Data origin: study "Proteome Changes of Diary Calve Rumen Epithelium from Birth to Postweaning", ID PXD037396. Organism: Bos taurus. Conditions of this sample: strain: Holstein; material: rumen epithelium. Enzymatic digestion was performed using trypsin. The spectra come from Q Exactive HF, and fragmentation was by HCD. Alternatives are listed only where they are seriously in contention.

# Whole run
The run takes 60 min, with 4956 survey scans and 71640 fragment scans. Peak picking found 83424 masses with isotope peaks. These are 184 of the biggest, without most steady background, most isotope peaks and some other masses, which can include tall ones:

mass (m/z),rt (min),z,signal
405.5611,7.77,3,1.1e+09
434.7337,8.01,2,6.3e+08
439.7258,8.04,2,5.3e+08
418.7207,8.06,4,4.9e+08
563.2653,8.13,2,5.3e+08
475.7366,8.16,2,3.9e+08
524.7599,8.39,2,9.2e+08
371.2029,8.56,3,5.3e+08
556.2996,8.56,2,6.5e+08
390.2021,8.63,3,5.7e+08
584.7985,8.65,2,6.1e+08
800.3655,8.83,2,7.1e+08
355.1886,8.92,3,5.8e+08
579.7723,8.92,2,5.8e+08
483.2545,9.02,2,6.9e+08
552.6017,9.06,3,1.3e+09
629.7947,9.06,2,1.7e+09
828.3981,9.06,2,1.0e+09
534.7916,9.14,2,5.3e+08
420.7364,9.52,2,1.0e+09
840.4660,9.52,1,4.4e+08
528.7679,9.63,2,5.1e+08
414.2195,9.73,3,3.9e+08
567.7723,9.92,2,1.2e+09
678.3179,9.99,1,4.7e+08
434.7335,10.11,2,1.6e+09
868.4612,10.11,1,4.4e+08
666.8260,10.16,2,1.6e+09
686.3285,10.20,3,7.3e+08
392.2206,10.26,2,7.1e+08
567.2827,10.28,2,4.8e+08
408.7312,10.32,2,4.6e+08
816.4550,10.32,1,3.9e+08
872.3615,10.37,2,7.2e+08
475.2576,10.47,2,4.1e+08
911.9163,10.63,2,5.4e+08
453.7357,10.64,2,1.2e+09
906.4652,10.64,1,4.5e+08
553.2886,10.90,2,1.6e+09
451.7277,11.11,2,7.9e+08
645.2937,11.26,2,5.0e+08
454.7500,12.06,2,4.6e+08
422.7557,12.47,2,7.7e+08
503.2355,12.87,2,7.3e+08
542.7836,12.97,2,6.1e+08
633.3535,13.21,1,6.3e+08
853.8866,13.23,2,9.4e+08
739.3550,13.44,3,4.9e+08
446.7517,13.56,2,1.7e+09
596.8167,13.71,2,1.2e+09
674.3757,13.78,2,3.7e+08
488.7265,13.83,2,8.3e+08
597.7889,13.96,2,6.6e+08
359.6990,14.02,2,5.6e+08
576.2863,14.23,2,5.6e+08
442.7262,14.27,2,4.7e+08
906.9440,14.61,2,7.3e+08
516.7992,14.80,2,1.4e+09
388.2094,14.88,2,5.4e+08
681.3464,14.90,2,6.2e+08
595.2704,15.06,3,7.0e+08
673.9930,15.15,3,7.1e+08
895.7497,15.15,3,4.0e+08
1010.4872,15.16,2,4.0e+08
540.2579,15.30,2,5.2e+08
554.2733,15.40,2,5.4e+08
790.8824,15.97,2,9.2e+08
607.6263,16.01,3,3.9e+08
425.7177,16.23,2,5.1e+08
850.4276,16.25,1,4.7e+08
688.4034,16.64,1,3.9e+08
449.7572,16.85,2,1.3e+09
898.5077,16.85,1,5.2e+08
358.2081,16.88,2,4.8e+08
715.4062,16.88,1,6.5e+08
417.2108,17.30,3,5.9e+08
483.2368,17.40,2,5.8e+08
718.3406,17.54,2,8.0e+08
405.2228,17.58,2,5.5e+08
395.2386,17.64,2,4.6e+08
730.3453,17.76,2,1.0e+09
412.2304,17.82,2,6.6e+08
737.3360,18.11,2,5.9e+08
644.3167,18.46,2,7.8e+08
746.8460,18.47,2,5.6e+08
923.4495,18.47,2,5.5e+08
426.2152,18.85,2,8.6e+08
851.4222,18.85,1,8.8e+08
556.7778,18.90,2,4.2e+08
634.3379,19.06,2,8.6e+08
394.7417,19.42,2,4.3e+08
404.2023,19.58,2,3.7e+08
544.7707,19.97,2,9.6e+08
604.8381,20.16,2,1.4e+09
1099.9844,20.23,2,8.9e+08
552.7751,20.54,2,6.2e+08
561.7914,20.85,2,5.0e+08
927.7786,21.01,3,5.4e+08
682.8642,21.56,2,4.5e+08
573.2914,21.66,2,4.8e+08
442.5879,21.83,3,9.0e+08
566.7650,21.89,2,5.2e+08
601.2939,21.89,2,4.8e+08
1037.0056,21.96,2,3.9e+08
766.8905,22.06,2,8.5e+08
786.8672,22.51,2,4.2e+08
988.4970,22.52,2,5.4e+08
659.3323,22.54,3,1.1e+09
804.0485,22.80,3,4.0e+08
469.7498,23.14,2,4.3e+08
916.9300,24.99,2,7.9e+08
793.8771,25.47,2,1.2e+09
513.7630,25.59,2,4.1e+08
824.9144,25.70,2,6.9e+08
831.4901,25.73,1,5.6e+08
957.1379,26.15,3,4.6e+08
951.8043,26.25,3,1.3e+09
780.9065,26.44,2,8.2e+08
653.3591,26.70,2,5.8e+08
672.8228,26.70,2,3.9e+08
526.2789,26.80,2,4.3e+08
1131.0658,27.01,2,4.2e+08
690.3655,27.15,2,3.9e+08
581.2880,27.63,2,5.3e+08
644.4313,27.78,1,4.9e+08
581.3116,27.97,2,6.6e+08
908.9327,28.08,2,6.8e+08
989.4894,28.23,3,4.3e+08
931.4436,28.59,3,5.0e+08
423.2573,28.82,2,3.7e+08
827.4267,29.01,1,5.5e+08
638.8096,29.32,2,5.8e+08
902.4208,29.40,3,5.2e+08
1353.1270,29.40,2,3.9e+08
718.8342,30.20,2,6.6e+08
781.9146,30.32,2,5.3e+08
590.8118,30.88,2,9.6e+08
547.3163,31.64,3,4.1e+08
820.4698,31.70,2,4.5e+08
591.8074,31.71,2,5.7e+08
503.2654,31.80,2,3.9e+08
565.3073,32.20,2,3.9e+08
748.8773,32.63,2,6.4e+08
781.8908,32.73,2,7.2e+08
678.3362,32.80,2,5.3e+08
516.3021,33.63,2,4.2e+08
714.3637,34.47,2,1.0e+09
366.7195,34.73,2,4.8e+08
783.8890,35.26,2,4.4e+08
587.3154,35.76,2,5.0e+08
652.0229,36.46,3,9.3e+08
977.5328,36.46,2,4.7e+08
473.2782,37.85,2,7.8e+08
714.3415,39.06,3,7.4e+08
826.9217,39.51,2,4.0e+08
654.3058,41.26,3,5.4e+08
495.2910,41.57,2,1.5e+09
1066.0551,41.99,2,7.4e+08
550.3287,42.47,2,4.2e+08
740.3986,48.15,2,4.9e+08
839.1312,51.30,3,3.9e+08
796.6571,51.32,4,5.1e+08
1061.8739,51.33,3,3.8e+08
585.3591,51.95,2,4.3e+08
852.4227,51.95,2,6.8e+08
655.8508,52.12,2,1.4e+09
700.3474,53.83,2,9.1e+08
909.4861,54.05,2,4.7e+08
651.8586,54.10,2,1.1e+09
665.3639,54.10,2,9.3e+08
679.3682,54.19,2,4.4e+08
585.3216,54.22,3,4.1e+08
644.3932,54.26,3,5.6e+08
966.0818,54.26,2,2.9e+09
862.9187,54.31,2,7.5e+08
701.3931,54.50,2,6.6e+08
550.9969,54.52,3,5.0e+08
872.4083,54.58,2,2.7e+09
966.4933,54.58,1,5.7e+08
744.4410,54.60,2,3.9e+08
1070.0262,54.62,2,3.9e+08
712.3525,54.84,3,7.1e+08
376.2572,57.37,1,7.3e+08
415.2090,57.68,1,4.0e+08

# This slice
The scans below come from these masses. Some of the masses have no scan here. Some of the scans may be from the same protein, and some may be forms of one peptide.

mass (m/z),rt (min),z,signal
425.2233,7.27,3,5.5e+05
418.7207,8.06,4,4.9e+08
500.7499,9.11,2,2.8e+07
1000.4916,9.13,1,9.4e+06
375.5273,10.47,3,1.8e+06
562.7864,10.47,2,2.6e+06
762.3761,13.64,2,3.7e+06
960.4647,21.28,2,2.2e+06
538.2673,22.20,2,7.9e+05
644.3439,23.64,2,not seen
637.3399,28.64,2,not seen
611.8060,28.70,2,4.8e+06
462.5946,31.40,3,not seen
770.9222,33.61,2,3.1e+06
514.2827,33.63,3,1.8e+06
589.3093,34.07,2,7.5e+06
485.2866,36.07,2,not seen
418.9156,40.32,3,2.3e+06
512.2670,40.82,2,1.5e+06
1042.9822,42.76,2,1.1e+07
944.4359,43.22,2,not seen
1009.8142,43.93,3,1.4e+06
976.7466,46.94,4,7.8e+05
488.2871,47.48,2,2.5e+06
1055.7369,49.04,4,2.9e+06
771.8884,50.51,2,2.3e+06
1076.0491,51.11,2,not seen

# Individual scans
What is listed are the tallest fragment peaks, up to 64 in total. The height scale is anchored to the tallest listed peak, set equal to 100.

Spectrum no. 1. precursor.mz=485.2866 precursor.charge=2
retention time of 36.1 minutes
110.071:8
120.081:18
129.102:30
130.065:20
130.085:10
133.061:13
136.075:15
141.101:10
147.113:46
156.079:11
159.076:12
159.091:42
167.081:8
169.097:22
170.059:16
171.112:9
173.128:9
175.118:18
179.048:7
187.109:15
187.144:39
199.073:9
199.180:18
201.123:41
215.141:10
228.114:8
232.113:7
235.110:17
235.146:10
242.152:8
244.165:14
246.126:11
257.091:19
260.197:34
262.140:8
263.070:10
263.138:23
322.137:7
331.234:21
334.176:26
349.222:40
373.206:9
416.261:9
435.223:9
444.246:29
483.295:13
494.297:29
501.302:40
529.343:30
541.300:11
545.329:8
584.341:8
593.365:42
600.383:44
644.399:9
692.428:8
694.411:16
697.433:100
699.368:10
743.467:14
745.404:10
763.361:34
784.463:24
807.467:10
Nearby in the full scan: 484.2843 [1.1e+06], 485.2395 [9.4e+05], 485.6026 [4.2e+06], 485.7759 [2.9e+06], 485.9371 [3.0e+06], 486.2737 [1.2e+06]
What it could be:
1. IGNKLPAEK | 35%
2. none of these | 65%
Annotated peaks: 129.10 y1-H2O | 130.09 y1-NH3 | 147.11 y1 | 171.11 b2 | 444.25 y4 | 694.41 b7
Likely co-fragmented peptide: KTVTAM(ox)DVVYALK (3+, m/z 485.60): 260.20 y2 | 331.23 y3 | 494.30 y4 | 501.30 b5 | 593.37 y5 | 763.36 b7 | 807.47 y7

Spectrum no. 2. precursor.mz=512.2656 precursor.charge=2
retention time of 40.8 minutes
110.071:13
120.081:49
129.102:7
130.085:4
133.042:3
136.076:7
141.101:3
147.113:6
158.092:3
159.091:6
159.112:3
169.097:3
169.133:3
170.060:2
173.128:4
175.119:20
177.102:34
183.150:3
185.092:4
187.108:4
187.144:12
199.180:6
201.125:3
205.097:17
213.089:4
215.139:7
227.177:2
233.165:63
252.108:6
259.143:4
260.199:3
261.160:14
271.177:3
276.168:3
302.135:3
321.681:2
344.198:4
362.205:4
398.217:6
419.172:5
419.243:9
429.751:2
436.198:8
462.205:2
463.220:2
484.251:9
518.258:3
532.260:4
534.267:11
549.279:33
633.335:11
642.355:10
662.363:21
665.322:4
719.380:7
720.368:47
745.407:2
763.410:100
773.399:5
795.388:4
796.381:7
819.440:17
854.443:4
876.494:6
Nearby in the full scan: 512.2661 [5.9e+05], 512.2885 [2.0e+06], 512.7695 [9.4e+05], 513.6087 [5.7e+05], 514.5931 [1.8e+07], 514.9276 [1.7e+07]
What it could be:
1. GFVSVDMIR | 99%
Annotated peaks: 120.08 imm. F | 158.09 y1-NH3 | 175.12 y1 | 177.10 a2 | 205.10 b2 | 271.18 y2-NH3 | 276.17 a3 | 302.14 int SVD | 419.24 y3 | 534.27 y4 | 633.34 y5 | 720.37 y6 | 819.44 y7

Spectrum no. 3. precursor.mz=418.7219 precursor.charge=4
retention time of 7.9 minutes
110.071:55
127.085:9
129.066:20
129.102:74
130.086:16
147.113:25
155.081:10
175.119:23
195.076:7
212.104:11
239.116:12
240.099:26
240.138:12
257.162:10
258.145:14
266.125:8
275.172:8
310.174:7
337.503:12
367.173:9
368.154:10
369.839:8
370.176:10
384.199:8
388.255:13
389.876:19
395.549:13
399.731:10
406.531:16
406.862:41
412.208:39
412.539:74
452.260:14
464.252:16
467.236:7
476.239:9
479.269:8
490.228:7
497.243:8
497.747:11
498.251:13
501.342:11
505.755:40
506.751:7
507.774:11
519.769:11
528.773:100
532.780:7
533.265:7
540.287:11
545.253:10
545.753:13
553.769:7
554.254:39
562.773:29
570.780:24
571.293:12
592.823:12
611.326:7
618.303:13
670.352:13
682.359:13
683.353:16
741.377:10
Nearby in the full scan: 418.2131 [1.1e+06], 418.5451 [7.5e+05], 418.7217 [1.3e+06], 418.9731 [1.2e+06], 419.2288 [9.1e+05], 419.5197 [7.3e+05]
What it could be:
1. QQQQQQHQHLLQK | 90%
Annotated peaks: 110.07 imm. H | 129.10 y1-H2O | 130.09 y1-NH3 | 147.11 y1 | 239.12 b2-H2O | 240.10 b2-NH3 | 257.16 y2-H2O | 258.15 y2-NH3 | 275.17 y2 | 367.17 b3-H2O | 368.15 b3-NH3 | 388.26 y3 | 452.26 y7(2+) | 501.34 y4 | 507.77 y8-NH3(2+)

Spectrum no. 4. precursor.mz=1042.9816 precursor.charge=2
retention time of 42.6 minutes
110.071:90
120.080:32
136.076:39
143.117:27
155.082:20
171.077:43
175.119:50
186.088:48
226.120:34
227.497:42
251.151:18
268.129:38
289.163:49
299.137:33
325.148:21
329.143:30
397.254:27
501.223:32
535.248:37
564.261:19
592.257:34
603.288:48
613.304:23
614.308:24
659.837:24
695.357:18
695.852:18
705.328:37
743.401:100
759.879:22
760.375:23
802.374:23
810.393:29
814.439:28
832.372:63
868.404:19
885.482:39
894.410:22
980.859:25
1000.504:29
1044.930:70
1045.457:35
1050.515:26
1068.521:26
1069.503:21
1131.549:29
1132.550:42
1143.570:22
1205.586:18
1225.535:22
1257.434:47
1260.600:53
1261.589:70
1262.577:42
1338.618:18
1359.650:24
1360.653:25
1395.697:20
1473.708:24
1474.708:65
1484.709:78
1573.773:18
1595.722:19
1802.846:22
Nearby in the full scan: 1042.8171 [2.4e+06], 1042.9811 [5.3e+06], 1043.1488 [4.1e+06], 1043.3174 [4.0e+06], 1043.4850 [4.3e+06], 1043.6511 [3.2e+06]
What it could be:
1. GQVGGDVN(-nh3)VEM(ox)DAAPGVDLSR | 30%
2. none of these | 70%
Annotated peaks: 175.12 y1 | 186.09 b2 | 268.13 b3-NH3 | 325.15 b4-NH3 | 613.30 b7 | 743.40 y7 | 814.44 y8 | 885.48 y9 | 1000.50 y10 | 1595.72 b17

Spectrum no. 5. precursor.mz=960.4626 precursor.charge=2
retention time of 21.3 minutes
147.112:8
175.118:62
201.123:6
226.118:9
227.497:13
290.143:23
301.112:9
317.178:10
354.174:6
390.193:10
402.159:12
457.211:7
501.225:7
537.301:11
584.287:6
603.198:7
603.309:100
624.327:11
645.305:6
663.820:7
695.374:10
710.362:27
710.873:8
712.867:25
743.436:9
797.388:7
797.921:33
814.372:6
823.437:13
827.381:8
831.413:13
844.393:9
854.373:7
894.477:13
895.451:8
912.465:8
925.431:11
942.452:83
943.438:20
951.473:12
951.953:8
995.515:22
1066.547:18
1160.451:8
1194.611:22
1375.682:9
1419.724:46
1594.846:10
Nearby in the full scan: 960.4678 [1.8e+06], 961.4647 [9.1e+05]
What it could be: no reliable match

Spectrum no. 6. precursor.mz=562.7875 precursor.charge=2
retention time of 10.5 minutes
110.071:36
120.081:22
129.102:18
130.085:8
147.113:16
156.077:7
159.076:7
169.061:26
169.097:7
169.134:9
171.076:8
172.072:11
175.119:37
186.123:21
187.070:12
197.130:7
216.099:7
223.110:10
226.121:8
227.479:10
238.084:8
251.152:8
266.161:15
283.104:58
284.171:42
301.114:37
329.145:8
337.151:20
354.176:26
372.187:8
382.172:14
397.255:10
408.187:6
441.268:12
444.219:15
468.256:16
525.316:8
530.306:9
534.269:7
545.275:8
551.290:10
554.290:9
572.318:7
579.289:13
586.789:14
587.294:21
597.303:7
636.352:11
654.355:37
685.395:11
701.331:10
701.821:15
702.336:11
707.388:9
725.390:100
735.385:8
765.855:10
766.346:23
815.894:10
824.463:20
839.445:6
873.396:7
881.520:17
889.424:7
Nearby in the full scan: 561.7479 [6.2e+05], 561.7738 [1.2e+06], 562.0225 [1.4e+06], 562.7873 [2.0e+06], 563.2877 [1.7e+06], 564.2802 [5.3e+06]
What it could be:
1. EGNVAEQLHK | 99%
Annotated peaks: 110.07 imm. H | 129.10 y1-H2O | 130.09 y1-NH3 | 147.11 y1 | 159.08 a2 | 169.06 b2-H2O | 172.07 int GN | 187.07 b2 | 266.16 y2-H2O | 283.10 b3-H2O | 284.17 y2 | 301.11 b3 | 329.15 int AEQ | 382.17 b4-H2O | 397.26 y3 | 525.32 y4 | 654.36 y5 | 707.39 y6-H2O | 725.39 y6 | 824.46 y7

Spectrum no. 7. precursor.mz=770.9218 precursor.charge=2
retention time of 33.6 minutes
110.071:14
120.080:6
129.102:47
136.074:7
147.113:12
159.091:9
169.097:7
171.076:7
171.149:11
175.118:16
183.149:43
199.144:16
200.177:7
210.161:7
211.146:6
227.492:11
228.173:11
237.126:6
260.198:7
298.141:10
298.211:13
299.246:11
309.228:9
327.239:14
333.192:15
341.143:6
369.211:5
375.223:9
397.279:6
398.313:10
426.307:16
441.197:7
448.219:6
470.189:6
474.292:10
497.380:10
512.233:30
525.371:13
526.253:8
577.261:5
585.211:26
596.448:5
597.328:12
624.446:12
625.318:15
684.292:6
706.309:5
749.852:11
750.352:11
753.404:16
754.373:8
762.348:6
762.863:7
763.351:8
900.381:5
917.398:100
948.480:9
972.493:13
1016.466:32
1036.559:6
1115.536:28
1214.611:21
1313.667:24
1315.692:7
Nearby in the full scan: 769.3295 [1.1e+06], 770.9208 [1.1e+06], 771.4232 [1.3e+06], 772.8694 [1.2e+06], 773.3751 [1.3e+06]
What it could be:
1. KVVVVVPNEEDWK | 99%
Annotated peaks: 129.10 y1-H2O | 147.11 y1 | 159.09 imm. W | 171.15 int VV-CO | 199.14 int VV | 200.18 a2 | 210.16 b2-H2O | 211.15 b2-NH3 | 228.17 b2 | 298.21 int VVV | 299.25 a3 | 309.23 b3-H2O | 327.24 b3 | 333.19 y2 | 341.14 int PNE | 397.28 int VVVV | 398.31 a4 | 426.31 b4 | 448.22 y3 | 470.19 int PNEE | 497.38 a5 | 525.37 b5 | 577.26 y4 | 585.21 int PNEED | 596.45 a6 | 624.45 b6 | 706.31 y5 | 900.38 y7-NH3 | 917.40 y7 | 1016.47 y8 | 1115.54 y9 | 1214.61 y10 | 1313.67 y11

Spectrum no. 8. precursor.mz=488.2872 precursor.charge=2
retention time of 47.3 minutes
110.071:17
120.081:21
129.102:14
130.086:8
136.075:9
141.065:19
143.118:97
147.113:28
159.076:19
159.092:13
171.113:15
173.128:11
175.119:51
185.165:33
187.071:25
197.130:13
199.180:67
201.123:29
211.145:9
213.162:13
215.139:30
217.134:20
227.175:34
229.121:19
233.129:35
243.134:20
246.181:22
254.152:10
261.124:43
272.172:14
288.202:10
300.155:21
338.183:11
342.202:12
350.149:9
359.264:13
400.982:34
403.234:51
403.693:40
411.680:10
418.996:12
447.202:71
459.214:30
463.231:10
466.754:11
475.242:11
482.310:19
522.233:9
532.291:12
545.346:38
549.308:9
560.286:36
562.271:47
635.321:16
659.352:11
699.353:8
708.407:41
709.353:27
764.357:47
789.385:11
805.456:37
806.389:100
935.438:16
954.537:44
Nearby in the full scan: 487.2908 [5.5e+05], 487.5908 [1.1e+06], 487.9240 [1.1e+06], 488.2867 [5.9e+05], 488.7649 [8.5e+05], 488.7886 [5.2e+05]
What it could be:
1. GIPYWIVK | 99%
Annotated peaks: 129.10 y1-H2O | 130.09 y1-NH3 | 136.08 imm. Y | 143.12 a2 | 147.11 y1 | 159.09 imm. W | 171.11 b2 | 246.18 y2 | 359.26 y3 | 403.23 y6(2+) | 447.20 int PYW | 463.23 int YWI | 545.35 y4 | 560.29 int IPYW | 659.35 int PYWIV | 708.41 y5 | 805.46 y6

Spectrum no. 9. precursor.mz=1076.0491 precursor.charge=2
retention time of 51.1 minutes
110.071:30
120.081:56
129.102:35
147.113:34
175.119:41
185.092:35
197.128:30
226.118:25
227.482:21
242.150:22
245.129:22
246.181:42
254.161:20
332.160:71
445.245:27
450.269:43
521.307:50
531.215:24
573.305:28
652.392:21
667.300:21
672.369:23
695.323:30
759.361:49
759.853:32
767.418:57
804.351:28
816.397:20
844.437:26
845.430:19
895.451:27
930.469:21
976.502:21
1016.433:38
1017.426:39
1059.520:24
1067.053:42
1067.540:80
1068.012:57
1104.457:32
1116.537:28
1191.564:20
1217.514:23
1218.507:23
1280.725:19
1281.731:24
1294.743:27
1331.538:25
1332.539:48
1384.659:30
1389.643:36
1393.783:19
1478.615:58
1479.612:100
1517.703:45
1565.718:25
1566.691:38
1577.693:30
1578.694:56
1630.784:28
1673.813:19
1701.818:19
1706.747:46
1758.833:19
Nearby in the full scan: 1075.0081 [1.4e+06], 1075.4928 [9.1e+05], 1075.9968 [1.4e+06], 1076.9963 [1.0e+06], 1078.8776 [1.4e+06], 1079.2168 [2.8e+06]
What it could be:
1. RPWLVDYGESGEQIAGFVK | 98%
Annotated peaks: 120.08 imm. F | 129.10 y1-H2O | 147.11 y1 | 242.15 int IAG | 246.18 y2 | 254.16 b2 | 450.27 y4 | 521.31 y5 | 652.39 b5 | 695.32 b12(2+) | 759.36 b13(2+) | 767.42 b6 | 930.47 b7 | 1067.05 precursor-H2O(2+) | 1067.54 precursor-NH3(2+) | 1116.54 b9 | 1384.66 y13 | 1389.64 b12 | 1517.70 b13 | 1630.78 b14 | 1701.82 b15 | 1758.83 b16

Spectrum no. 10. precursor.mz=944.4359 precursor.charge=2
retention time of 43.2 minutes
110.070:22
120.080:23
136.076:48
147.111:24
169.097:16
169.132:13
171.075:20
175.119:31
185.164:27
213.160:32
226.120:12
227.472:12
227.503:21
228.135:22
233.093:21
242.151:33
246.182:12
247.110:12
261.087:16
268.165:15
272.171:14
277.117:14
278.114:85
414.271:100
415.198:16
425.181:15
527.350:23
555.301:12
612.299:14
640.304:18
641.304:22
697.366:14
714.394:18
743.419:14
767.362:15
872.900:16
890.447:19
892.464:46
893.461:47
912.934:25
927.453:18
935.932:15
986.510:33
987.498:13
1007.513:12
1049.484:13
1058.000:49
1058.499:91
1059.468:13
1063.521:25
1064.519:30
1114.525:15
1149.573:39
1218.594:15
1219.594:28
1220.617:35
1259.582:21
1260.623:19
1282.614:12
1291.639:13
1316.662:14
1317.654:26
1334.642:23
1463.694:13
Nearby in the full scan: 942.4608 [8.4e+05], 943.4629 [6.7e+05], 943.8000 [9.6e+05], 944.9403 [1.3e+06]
What it could be:
1. YNFENAYDQTDLPAVK | 99%
Annotated peaks: 120.08 imm. F | 136.08 imm. Y | 147.11 y1 | 246.18 y2 | 261.09 b2-NH3 | 268.17 int PAV | 278.11 b2 | 414.27 y4 | 425.18 b3 | 527.35 y5 | 743.42 y7 | 935.93 precursor-NH3(2+) | 986.51 y9 | 1149.57 y10 | 1220.62 y11 | 1316.66 y12-H2O | 1317.65 y12-NH3 | 1334.64 y12 | 1463.69 y13

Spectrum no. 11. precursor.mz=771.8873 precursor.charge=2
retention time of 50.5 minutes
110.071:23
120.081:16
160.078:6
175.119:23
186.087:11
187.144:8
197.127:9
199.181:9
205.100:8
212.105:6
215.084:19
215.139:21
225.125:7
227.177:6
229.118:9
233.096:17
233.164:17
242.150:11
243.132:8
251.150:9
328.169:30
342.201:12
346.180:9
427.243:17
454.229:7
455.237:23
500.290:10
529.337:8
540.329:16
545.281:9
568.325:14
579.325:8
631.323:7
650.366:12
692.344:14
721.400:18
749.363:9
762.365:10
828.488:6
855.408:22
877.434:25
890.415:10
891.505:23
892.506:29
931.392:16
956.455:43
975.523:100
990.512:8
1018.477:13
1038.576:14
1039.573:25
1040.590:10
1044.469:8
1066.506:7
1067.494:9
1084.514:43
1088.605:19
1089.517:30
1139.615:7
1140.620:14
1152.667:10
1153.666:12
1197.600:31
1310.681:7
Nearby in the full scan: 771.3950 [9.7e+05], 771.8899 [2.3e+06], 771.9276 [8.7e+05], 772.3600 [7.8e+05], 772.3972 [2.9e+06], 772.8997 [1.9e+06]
What it could be:
1. MTILQTYFQQNR | 99%
Annotated peaks: 120.08 imm. F | 175.12 y1 | 205.10 a2 | 215.08 b2-H2O | 233.10 b2 | 328.17 b3-H2O | 346.18 b3 | 545.28 y4 | 692.34 y5 | 855.41 y6 | 956.46 y7 | 1066.51 y8-H2O | 1067.49 y8-NH3 | 1084.51 y8 | 1197.60 y9 | 1310.68 y10
Likely co-fragmented peptide: LGFHLPLEVAYQR (2+, m/z 771.92): 455.24 b4 | 568.33 b5 | 975.52 y8 | 1088.61 y9

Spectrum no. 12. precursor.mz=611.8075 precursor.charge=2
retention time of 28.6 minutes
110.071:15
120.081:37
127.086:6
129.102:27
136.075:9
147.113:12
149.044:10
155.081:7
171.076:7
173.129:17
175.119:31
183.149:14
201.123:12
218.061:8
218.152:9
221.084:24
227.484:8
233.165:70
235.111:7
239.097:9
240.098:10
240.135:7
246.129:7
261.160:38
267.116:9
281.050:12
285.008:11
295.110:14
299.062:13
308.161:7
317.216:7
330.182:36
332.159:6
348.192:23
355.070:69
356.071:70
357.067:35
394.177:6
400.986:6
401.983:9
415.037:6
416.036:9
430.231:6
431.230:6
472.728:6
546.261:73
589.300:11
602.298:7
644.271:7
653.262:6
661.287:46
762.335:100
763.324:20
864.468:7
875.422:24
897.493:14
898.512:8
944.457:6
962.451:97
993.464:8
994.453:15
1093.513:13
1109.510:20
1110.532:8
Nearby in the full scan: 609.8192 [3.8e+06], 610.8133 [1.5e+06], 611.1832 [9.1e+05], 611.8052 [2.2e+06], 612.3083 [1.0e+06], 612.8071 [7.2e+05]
What it could be: unassigned

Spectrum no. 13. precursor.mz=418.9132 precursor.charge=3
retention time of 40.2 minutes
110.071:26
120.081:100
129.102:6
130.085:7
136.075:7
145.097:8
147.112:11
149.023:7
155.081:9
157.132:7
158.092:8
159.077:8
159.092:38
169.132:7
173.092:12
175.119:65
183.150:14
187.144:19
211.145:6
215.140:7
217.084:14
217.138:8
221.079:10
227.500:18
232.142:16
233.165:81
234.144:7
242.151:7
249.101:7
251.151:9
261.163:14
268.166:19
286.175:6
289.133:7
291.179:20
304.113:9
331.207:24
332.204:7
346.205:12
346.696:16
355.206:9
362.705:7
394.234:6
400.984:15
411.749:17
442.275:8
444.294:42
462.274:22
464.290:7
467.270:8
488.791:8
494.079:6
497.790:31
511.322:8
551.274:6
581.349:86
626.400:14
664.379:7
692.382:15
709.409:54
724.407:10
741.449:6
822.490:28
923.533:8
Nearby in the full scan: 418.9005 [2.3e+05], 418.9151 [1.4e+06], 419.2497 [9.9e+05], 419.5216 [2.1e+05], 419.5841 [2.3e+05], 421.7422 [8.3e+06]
What it could be:
1. FIATLQHLVGR | 99%
Annotated peaks: 110.07 imm. H | 120.08 imm. F | 145.10 int AT-CO | 155.08 int AT-H2O | 158.09 y1-NH3 | 173.09 int AT | 175.12 y1 | 187.14 int TL-CO | 215.14 int TL | 232.14 y2 | 233.17 a2 | 242.15 int LQ | 251.15 int HL | 261.16 b2 | 268.17 int IAT-H2O | 286.18 int IAT | 291.18 y5(2+) | 331.21 y3 | 346.70 y6-NH3(2+) | 355.21 y6(2+) | 411.75 y7(2+) | 444.29 y4 | 462.27 y8(2+) | 488.79 y9-H2O(2+) | 497.79 y9(2+) | 581.35 y5 | 692.38 y6-NH3 | 709.41 y6 | 822.49 y7 | 923.53 y8

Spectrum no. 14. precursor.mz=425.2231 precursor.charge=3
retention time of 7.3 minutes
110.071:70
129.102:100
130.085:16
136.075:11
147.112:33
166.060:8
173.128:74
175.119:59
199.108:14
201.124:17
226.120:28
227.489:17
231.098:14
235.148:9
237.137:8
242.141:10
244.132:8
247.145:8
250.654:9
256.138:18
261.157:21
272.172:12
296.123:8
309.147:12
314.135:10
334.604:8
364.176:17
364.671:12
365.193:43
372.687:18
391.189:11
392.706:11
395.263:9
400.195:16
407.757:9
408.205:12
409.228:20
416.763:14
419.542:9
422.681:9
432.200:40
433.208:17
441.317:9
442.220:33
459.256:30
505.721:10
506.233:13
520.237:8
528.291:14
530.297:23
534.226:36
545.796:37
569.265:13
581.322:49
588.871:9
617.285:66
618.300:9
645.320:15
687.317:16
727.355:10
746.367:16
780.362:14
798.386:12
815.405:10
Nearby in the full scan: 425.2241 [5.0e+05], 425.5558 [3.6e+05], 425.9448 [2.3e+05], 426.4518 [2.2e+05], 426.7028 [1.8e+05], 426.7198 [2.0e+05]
What it could be:
1. KYVHTDAPTNK | 99%
Annotated peaks: 110.07 imm. H | 129.10 y1-H2O | 130.09 y1-NH3 | 136.08 imm. Y | 147.11 y1 | 244.13 y2-NH3 | 256.14 b4-NH3(2+) | 261.16 y2 | 364.18 b6-NH3(2+) | 372.69 b6(2+) | 400.20 int YVH | 408.21 b7(2+) | 419.54 precursor-NH3(3+) | 433.21 y8-H2O(2+) | 442.22 y8(2+) | 459.26 y4 | 528.29 b4 | 530.30 y5 | 645.32 y6 | 746.37 y7 | 798.39 b7-NH3 | 815.41 b7

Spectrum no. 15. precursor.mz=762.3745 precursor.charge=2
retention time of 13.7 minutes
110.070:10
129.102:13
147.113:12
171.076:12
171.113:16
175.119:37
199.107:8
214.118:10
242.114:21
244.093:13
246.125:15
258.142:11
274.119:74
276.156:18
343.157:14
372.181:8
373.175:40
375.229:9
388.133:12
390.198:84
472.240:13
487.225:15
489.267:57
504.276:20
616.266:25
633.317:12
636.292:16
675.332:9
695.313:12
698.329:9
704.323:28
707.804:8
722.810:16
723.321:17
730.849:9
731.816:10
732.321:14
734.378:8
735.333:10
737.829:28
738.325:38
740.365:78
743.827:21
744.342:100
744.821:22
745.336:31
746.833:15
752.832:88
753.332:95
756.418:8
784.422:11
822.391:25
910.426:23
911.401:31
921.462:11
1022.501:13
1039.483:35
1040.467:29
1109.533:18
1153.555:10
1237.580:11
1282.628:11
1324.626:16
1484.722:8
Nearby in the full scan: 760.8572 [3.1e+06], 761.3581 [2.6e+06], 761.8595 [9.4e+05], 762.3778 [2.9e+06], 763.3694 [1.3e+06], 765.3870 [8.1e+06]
What it could be:
1. TPSGASTVSVGSSETR at M+1 | 90%
Annotated peaks: 171.11 a2 | 175.12 y1 | 199.11 b2 | 258.14 a3 | 343.16 b4 | 636.29 y6 | 822.39 y8 | 921.46 y9 | 1022.50 y10 | 1109.53 y11 | 1237.58 y13 | 1324.63 y14

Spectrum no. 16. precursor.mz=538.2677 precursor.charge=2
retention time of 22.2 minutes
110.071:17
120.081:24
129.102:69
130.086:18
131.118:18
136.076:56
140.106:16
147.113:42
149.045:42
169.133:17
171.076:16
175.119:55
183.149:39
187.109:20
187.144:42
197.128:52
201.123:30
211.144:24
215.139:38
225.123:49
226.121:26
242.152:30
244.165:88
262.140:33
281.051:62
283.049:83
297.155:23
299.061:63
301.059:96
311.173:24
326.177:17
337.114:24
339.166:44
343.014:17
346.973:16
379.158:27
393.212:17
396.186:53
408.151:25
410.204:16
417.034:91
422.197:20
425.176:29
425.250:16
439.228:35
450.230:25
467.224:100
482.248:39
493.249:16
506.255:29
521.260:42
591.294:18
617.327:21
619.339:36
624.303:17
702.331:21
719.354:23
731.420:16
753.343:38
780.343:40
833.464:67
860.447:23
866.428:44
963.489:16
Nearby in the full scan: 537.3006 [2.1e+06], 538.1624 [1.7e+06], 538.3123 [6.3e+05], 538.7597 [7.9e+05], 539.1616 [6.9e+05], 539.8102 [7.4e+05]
What it could be:
1. ENLQDTVEK | 85%
2. none of these | 15%
Annotated peaks: 129.10 y1-H2O | 130.09 y1-NH3 | 147.11 y1 | 339.17 b3-H2O | 467.22 b4-H2O | 591.29 y5 | 702.33 y6-NH3 | 719.35 y6

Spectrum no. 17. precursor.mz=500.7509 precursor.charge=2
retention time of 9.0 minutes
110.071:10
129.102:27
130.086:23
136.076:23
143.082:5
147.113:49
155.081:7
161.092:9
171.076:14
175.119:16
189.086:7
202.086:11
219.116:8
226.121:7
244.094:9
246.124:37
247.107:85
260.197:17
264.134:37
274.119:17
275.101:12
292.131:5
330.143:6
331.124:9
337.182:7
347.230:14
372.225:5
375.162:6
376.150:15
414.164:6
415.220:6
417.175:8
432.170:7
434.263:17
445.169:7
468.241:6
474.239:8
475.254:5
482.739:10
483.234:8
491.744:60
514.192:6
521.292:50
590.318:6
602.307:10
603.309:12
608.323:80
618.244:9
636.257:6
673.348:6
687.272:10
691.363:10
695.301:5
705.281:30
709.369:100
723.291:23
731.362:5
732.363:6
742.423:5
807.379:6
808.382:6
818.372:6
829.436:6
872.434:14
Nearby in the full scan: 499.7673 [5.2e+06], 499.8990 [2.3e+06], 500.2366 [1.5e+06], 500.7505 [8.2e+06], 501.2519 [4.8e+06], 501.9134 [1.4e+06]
What it could be:
1. QYTSSSSIK | 99%
Annotated peaks: 129.10 y1-H2O | 130.09 y1-NH3 | 136.08 imm. Y | 147.11 y1 | 161.09 int TS-CO | 171.08 int TS-H2O | 189.09 int TS | 260.20 y2 | 264.13 a2 | 274.12 b2-H2O | 275.10 b2-NH3 | 292.13 b2 | 347.23 y3 | 375.16 b3-H2O | 376.15 b3-NH3 | 434.26 y4 | 491.74 precursor-H2O(2+) | 521.29 y5 | 590.32 y6-H2O | 608.32 y6 | 636.26 b6-H2O | 691.36 y7-H2O | 709.37 y7 | 723.29 b7-H2O | 872.43 y8

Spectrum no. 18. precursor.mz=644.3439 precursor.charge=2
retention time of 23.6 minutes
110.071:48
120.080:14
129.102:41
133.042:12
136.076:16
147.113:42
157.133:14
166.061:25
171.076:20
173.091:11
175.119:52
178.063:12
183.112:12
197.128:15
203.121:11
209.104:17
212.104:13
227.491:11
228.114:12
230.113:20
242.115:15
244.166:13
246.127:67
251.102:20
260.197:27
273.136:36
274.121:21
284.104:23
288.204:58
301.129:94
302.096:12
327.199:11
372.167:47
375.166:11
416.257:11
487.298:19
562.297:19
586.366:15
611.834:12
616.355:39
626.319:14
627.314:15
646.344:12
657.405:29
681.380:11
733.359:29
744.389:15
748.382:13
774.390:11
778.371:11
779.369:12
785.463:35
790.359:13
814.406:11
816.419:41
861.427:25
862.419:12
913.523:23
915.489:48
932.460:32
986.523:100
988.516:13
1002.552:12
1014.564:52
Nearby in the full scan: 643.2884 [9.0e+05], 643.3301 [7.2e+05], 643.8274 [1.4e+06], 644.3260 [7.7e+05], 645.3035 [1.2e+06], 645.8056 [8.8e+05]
What it could be:
1. C(cam)LTQQAVALQR | 99%
Annotated peaks: 133.04 a1 | 175.12 y1 | 246.13 a2 | 274.12 b2 | 375.17 b3 | 416.26 y3 | 487.30 y4 | 586.37 y5 | 657.41 y6 | 785.46 y7 | 913.52 y8 | 1014.56 y9

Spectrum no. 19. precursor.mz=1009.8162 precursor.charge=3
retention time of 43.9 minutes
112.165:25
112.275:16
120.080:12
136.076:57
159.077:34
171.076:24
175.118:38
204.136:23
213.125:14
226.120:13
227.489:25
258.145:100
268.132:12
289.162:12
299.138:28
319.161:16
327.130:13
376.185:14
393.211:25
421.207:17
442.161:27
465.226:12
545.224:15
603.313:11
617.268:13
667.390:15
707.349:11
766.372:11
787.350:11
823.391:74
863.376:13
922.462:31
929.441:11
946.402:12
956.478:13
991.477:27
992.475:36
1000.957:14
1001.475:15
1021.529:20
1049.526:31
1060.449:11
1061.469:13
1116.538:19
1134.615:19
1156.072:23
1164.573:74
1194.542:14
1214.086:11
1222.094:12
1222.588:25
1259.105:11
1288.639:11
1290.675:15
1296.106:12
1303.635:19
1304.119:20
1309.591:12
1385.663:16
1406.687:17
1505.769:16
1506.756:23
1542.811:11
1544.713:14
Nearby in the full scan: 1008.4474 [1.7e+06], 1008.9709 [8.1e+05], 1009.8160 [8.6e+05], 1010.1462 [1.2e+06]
What it could be:
1. TGVYYDPSC(cam)TQNVNHGVLVVGYGNLDGK at M+1 | 85%
2. none of these | 15%
Annotated peaks: 136.08 imm. Y | 159.08 b2 | 204.14 y2 | 258.15 b3 | 319.16 y3 | 393.21 a4 | 421.21 b4 | 442.16 int YYD | 603.31 y6 | 766.37 y7 | 823.39 y8 | 922.46 y9 | 1021.53 y10 | 1134.62 y11 | 1164.57 y22(2+) | 1222.09 y23(2+) | 1222.59 y23(2+) 13C

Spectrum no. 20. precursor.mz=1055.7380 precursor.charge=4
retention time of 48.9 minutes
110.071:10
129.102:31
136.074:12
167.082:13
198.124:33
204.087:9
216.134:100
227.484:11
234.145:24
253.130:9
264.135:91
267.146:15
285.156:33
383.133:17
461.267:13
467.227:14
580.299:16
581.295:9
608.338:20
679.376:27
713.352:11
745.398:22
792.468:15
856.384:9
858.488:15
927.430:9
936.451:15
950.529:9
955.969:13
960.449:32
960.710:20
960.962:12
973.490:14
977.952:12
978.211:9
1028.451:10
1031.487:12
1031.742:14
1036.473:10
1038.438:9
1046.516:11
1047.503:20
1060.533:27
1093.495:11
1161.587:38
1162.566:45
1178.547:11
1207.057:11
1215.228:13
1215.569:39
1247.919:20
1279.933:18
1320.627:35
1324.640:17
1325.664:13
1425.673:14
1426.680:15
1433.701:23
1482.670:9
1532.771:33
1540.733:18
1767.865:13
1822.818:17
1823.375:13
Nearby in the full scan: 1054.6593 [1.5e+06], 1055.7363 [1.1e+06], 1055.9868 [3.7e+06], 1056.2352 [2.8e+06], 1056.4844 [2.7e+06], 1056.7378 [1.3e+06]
What it could be:
1. SKS(ph)PPPPEEEVKDEEEDHTLVNLDTYTSDLHFQVSK | 40%
2. S(ph)KSPPPPEEEVKDEEEDHTLVNLDTYTSDLHFQVSK | 20%
3. none of these | 40%
Annotated peaks for the first candidate: 110.07 imm. H | 129.10 y1-H2O | 136.07 imm. Y | 198.12 b2-H2O | 216.13 b2 | 234.15 y2 | 285.16 b3-H3PO4 | 383.13 b3 | 461.27 y4 | 581.30 y10(2+) | 608.34 y5 | 713.35 y12(2+) | 745.40 y6 | 856.38 b22(3+) | 858.49 y7 | 1060.53 y9 | 1161.59 y10 | 1215.23 y31(3+) | 1215.57 y31(3+) 13C | 1279.93 y33(3+) | 1324.64 y11 | 1425.67 y12 | 1426.68 y12 13C | 1482.67 b13-H2O | 1540.73 y13 | 1767.87 y15

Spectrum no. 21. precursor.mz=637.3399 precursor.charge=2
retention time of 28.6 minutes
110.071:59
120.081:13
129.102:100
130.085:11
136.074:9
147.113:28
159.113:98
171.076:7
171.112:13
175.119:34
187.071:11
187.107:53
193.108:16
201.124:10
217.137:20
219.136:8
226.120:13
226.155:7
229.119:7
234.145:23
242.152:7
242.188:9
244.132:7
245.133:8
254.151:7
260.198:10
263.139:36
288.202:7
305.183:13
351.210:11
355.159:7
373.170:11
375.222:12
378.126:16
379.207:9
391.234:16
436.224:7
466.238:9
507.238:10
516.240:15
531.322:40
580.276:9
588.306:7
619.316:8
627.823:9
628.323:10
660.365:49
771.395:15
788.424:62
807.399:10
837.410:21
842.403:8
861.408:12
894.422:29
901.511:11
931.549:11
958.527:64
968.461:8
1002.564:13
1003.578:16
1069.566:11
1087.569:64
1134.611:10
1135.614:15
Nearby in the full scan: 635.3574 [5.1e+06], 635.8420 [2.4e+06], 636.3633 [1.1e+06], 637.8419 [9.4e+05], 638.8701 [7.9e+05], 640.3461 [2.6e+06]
What it could be:
1. SVEGLQEGSVLR | 99%
Annotated peaks: 159.11 a2 | 171.11 int GL | 175.12 y1 | 187.07 int EG | 187.11 b2 | 201.12 int VE-CO | 229.12 int VE | 288.20 y2 | 355.16 b4-H2O | 373.17 b4 | 531.32 y5 | 660.37 y6 | 771.40 y7-NH3 | 788.42 y7 | 901.51 y8 | 958.53 y9 | 968.46 b10-H2O | 1069.57 y10-H2O | 1087.57 y10

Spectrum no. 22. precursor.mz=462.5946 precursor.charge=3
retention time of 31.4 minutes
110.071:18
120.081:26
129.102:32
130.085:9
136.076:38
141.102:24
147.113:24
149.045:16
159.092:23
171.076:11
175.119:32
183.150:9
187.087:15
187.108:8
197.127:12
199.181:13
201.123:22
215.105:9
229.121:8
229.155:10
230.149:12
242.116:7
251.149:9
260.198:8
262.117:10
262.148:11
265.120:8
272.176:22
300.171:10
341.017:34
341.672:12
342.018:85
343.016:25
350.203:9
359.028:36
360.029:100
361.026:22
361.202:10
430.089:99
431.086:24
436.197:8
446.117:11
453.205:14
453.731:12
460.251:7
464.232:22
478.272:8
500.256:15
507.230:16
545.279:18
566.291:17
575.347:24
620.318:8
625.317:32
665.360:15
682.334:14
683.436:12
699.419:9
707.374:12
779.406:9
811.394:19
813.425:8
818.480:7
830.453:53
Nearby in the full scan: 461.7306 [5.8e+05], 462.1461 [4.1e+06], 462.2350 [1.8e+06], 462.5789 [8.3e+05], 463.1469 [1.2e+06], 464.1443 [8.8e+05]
What it could be:
1. LHSVC(cam)TLSTVLR | 50%
2. WARSPASQAGKVK | 10%
3. none of these | 40%
Annotated peaks for the first candidate: 110.07 imm. H | 175.12 y1 | 251.15 b2 | 500.26 b9(2+) | 575.35 y5

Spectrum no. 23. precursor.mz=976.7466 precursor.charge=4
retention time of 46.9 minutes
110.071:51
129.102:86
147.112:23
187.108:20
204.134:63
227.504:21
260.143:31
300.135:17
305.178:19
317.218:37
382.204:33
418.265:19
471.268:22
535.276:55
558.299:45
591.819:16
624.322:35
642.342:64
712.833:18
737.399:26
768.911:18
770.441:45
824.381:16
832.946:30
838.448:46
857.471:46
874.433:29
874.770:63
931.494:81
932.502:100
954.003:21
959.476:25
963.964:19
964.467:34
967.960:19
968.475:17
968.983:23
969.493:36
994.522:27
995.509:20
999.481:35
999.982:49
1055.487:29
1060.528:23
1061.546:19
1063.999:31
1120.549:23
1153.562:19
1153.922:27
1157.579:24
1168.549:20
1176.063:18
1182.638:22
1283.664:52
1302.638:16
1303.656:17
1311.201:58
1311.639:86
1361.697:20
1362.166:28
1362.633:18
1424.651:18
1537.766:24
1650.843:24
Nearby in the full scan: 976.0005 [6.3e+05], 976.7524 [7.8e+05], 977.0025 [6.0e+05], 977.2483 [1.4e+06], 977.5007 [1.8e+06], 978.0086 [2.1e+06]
What it could be:
1. VSMKPEFLHLTPGVQLEAGGDNLGQQYHSPQEVIGK | 99%
Annotated peaks: 110.07 imm. H | 129.10 y1-H2O | 147.11 y1 | 187.11 b2 | 204.13 y2 | 260.14 int MK | 300.14 b3-H2O | 317.22 y3 | 382.20 int PGVQ | 535.28 b9(2+) | 591.82 b10(2+) | 642.34 b11(2+) | 737.40 int PEFLHL | 768.91 b14(2+) | 770.44 y7 | 832.95 b15(2+) | 857.47 y8 | 874.43 y25(3+) | 874.77 y25(3+) 13C | 932.50 b8 | 954.00 b17(2+) | 963.96 y18(2+) | 964.47 y18(2+) 13C | 994.52 y9 | 999.48 y19(2+) | 999.98 y19(2+) 13C | 1055.49 y20-NH3(2+) | 1064.00 y20(2+) | 1120.55 y21(2+) | 1153.56 y32(3+) | 1157.58 y10 | 1176.06 y22-NH3(2+) | 1182.64 b10 | 1283.66 b11 | 1302.64 y25-NH3(2+) | 1361.70 y26(2+)

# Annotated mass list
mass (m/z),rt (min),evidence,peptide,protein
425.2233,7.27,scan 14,KYVHTDAPTNK,SMARCC1
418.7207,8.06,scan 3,QQQQQQHQHLLQK,TP63
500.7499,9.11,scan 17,QYTSSSSIK,KRT14 (or a close relative)
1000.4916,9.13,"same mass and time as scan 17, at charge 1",QYTSSSSIK,KRT14 (or a close relative)
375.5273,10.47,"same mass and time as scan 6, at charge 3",EGNVAEQLHK,PTGR2
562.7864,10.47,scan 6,EGNVAEQLHK,PTGR2
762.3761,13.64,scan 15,TPSGASTVSVGSSETR at M+1,TP63
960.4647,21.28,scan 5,unknown,-
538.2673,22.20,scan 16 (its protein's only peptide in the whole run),ENLQDTVEK,PARP4 (rests on one peptide)
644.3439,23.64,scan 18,C(cam)LTQQAVALQR,CLUH
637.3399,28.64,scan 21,SVEGLQEGSVLR,CLUH
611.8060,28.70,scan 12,unknown,-
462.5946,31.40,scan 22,LHSVC(cam)TLSTVLR (uncertain),"a variant or close relative of UMPS, if the peptide is right"
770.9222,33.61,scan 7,KVVVVVPNEEDWK,HNRNPUL2
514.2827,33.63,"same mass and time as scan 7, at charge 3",KVVVVVPNEEDWK,HNRNPUL2
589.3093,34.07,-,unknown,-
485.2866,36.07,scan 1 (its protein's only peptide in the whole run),IGNKLPAEK (only a guess),"NCBP3, if the peptide is right (rests on one peptide)"
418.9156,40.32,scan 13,FIATLQHLVGR,PREP
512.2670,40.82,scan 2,GFVSVDMIR,CYB5R1
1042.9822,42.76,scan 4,GQVGGDVN(-nh3)VEM(ox)DAAPGVDLSR (only a guess),"KRT14 (or a close relative), if the peptide is right"
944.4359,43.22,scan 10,YNFENAYDQTDLPAVK,B4GALNT2
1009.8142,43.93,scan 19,TGVYYDPSC(cam)TQNVNHGVLVVGYGNLDGK at M+1,CTSS
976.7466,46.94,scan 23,VSMKPEFLHLTPGVQLEAGGDNLGQQYHSPQEVIGK,UMPS
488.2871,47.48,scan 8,GIPYWIVK,CTSH
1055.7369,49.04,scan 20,SKS(ph)PPPPEEEVKDEEEDHTLVNLDTYTSDLHFQVSK (only a guess),"HNRNPUL2, if the peptide is right"
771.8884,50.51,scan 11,MTILQTYFQQNR,ATP6V1G1
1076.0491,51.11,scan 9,RPWLVDYGESGEQIAGFVK,CTSA

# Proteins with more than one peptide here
- Scans 3 and 15: 2 peptides of Tumor protein 63 (p63) (TP63, F1MKA9). These scans cover residues 437-449 and 619-634 of its 680 residues.
- Scans 18 and 21: 2 peptides of Clustered mitochondria protein homolog (CLUH, E1BIA7). These scans cover residues 144-155 and 1234-1244 of its 1348 residues.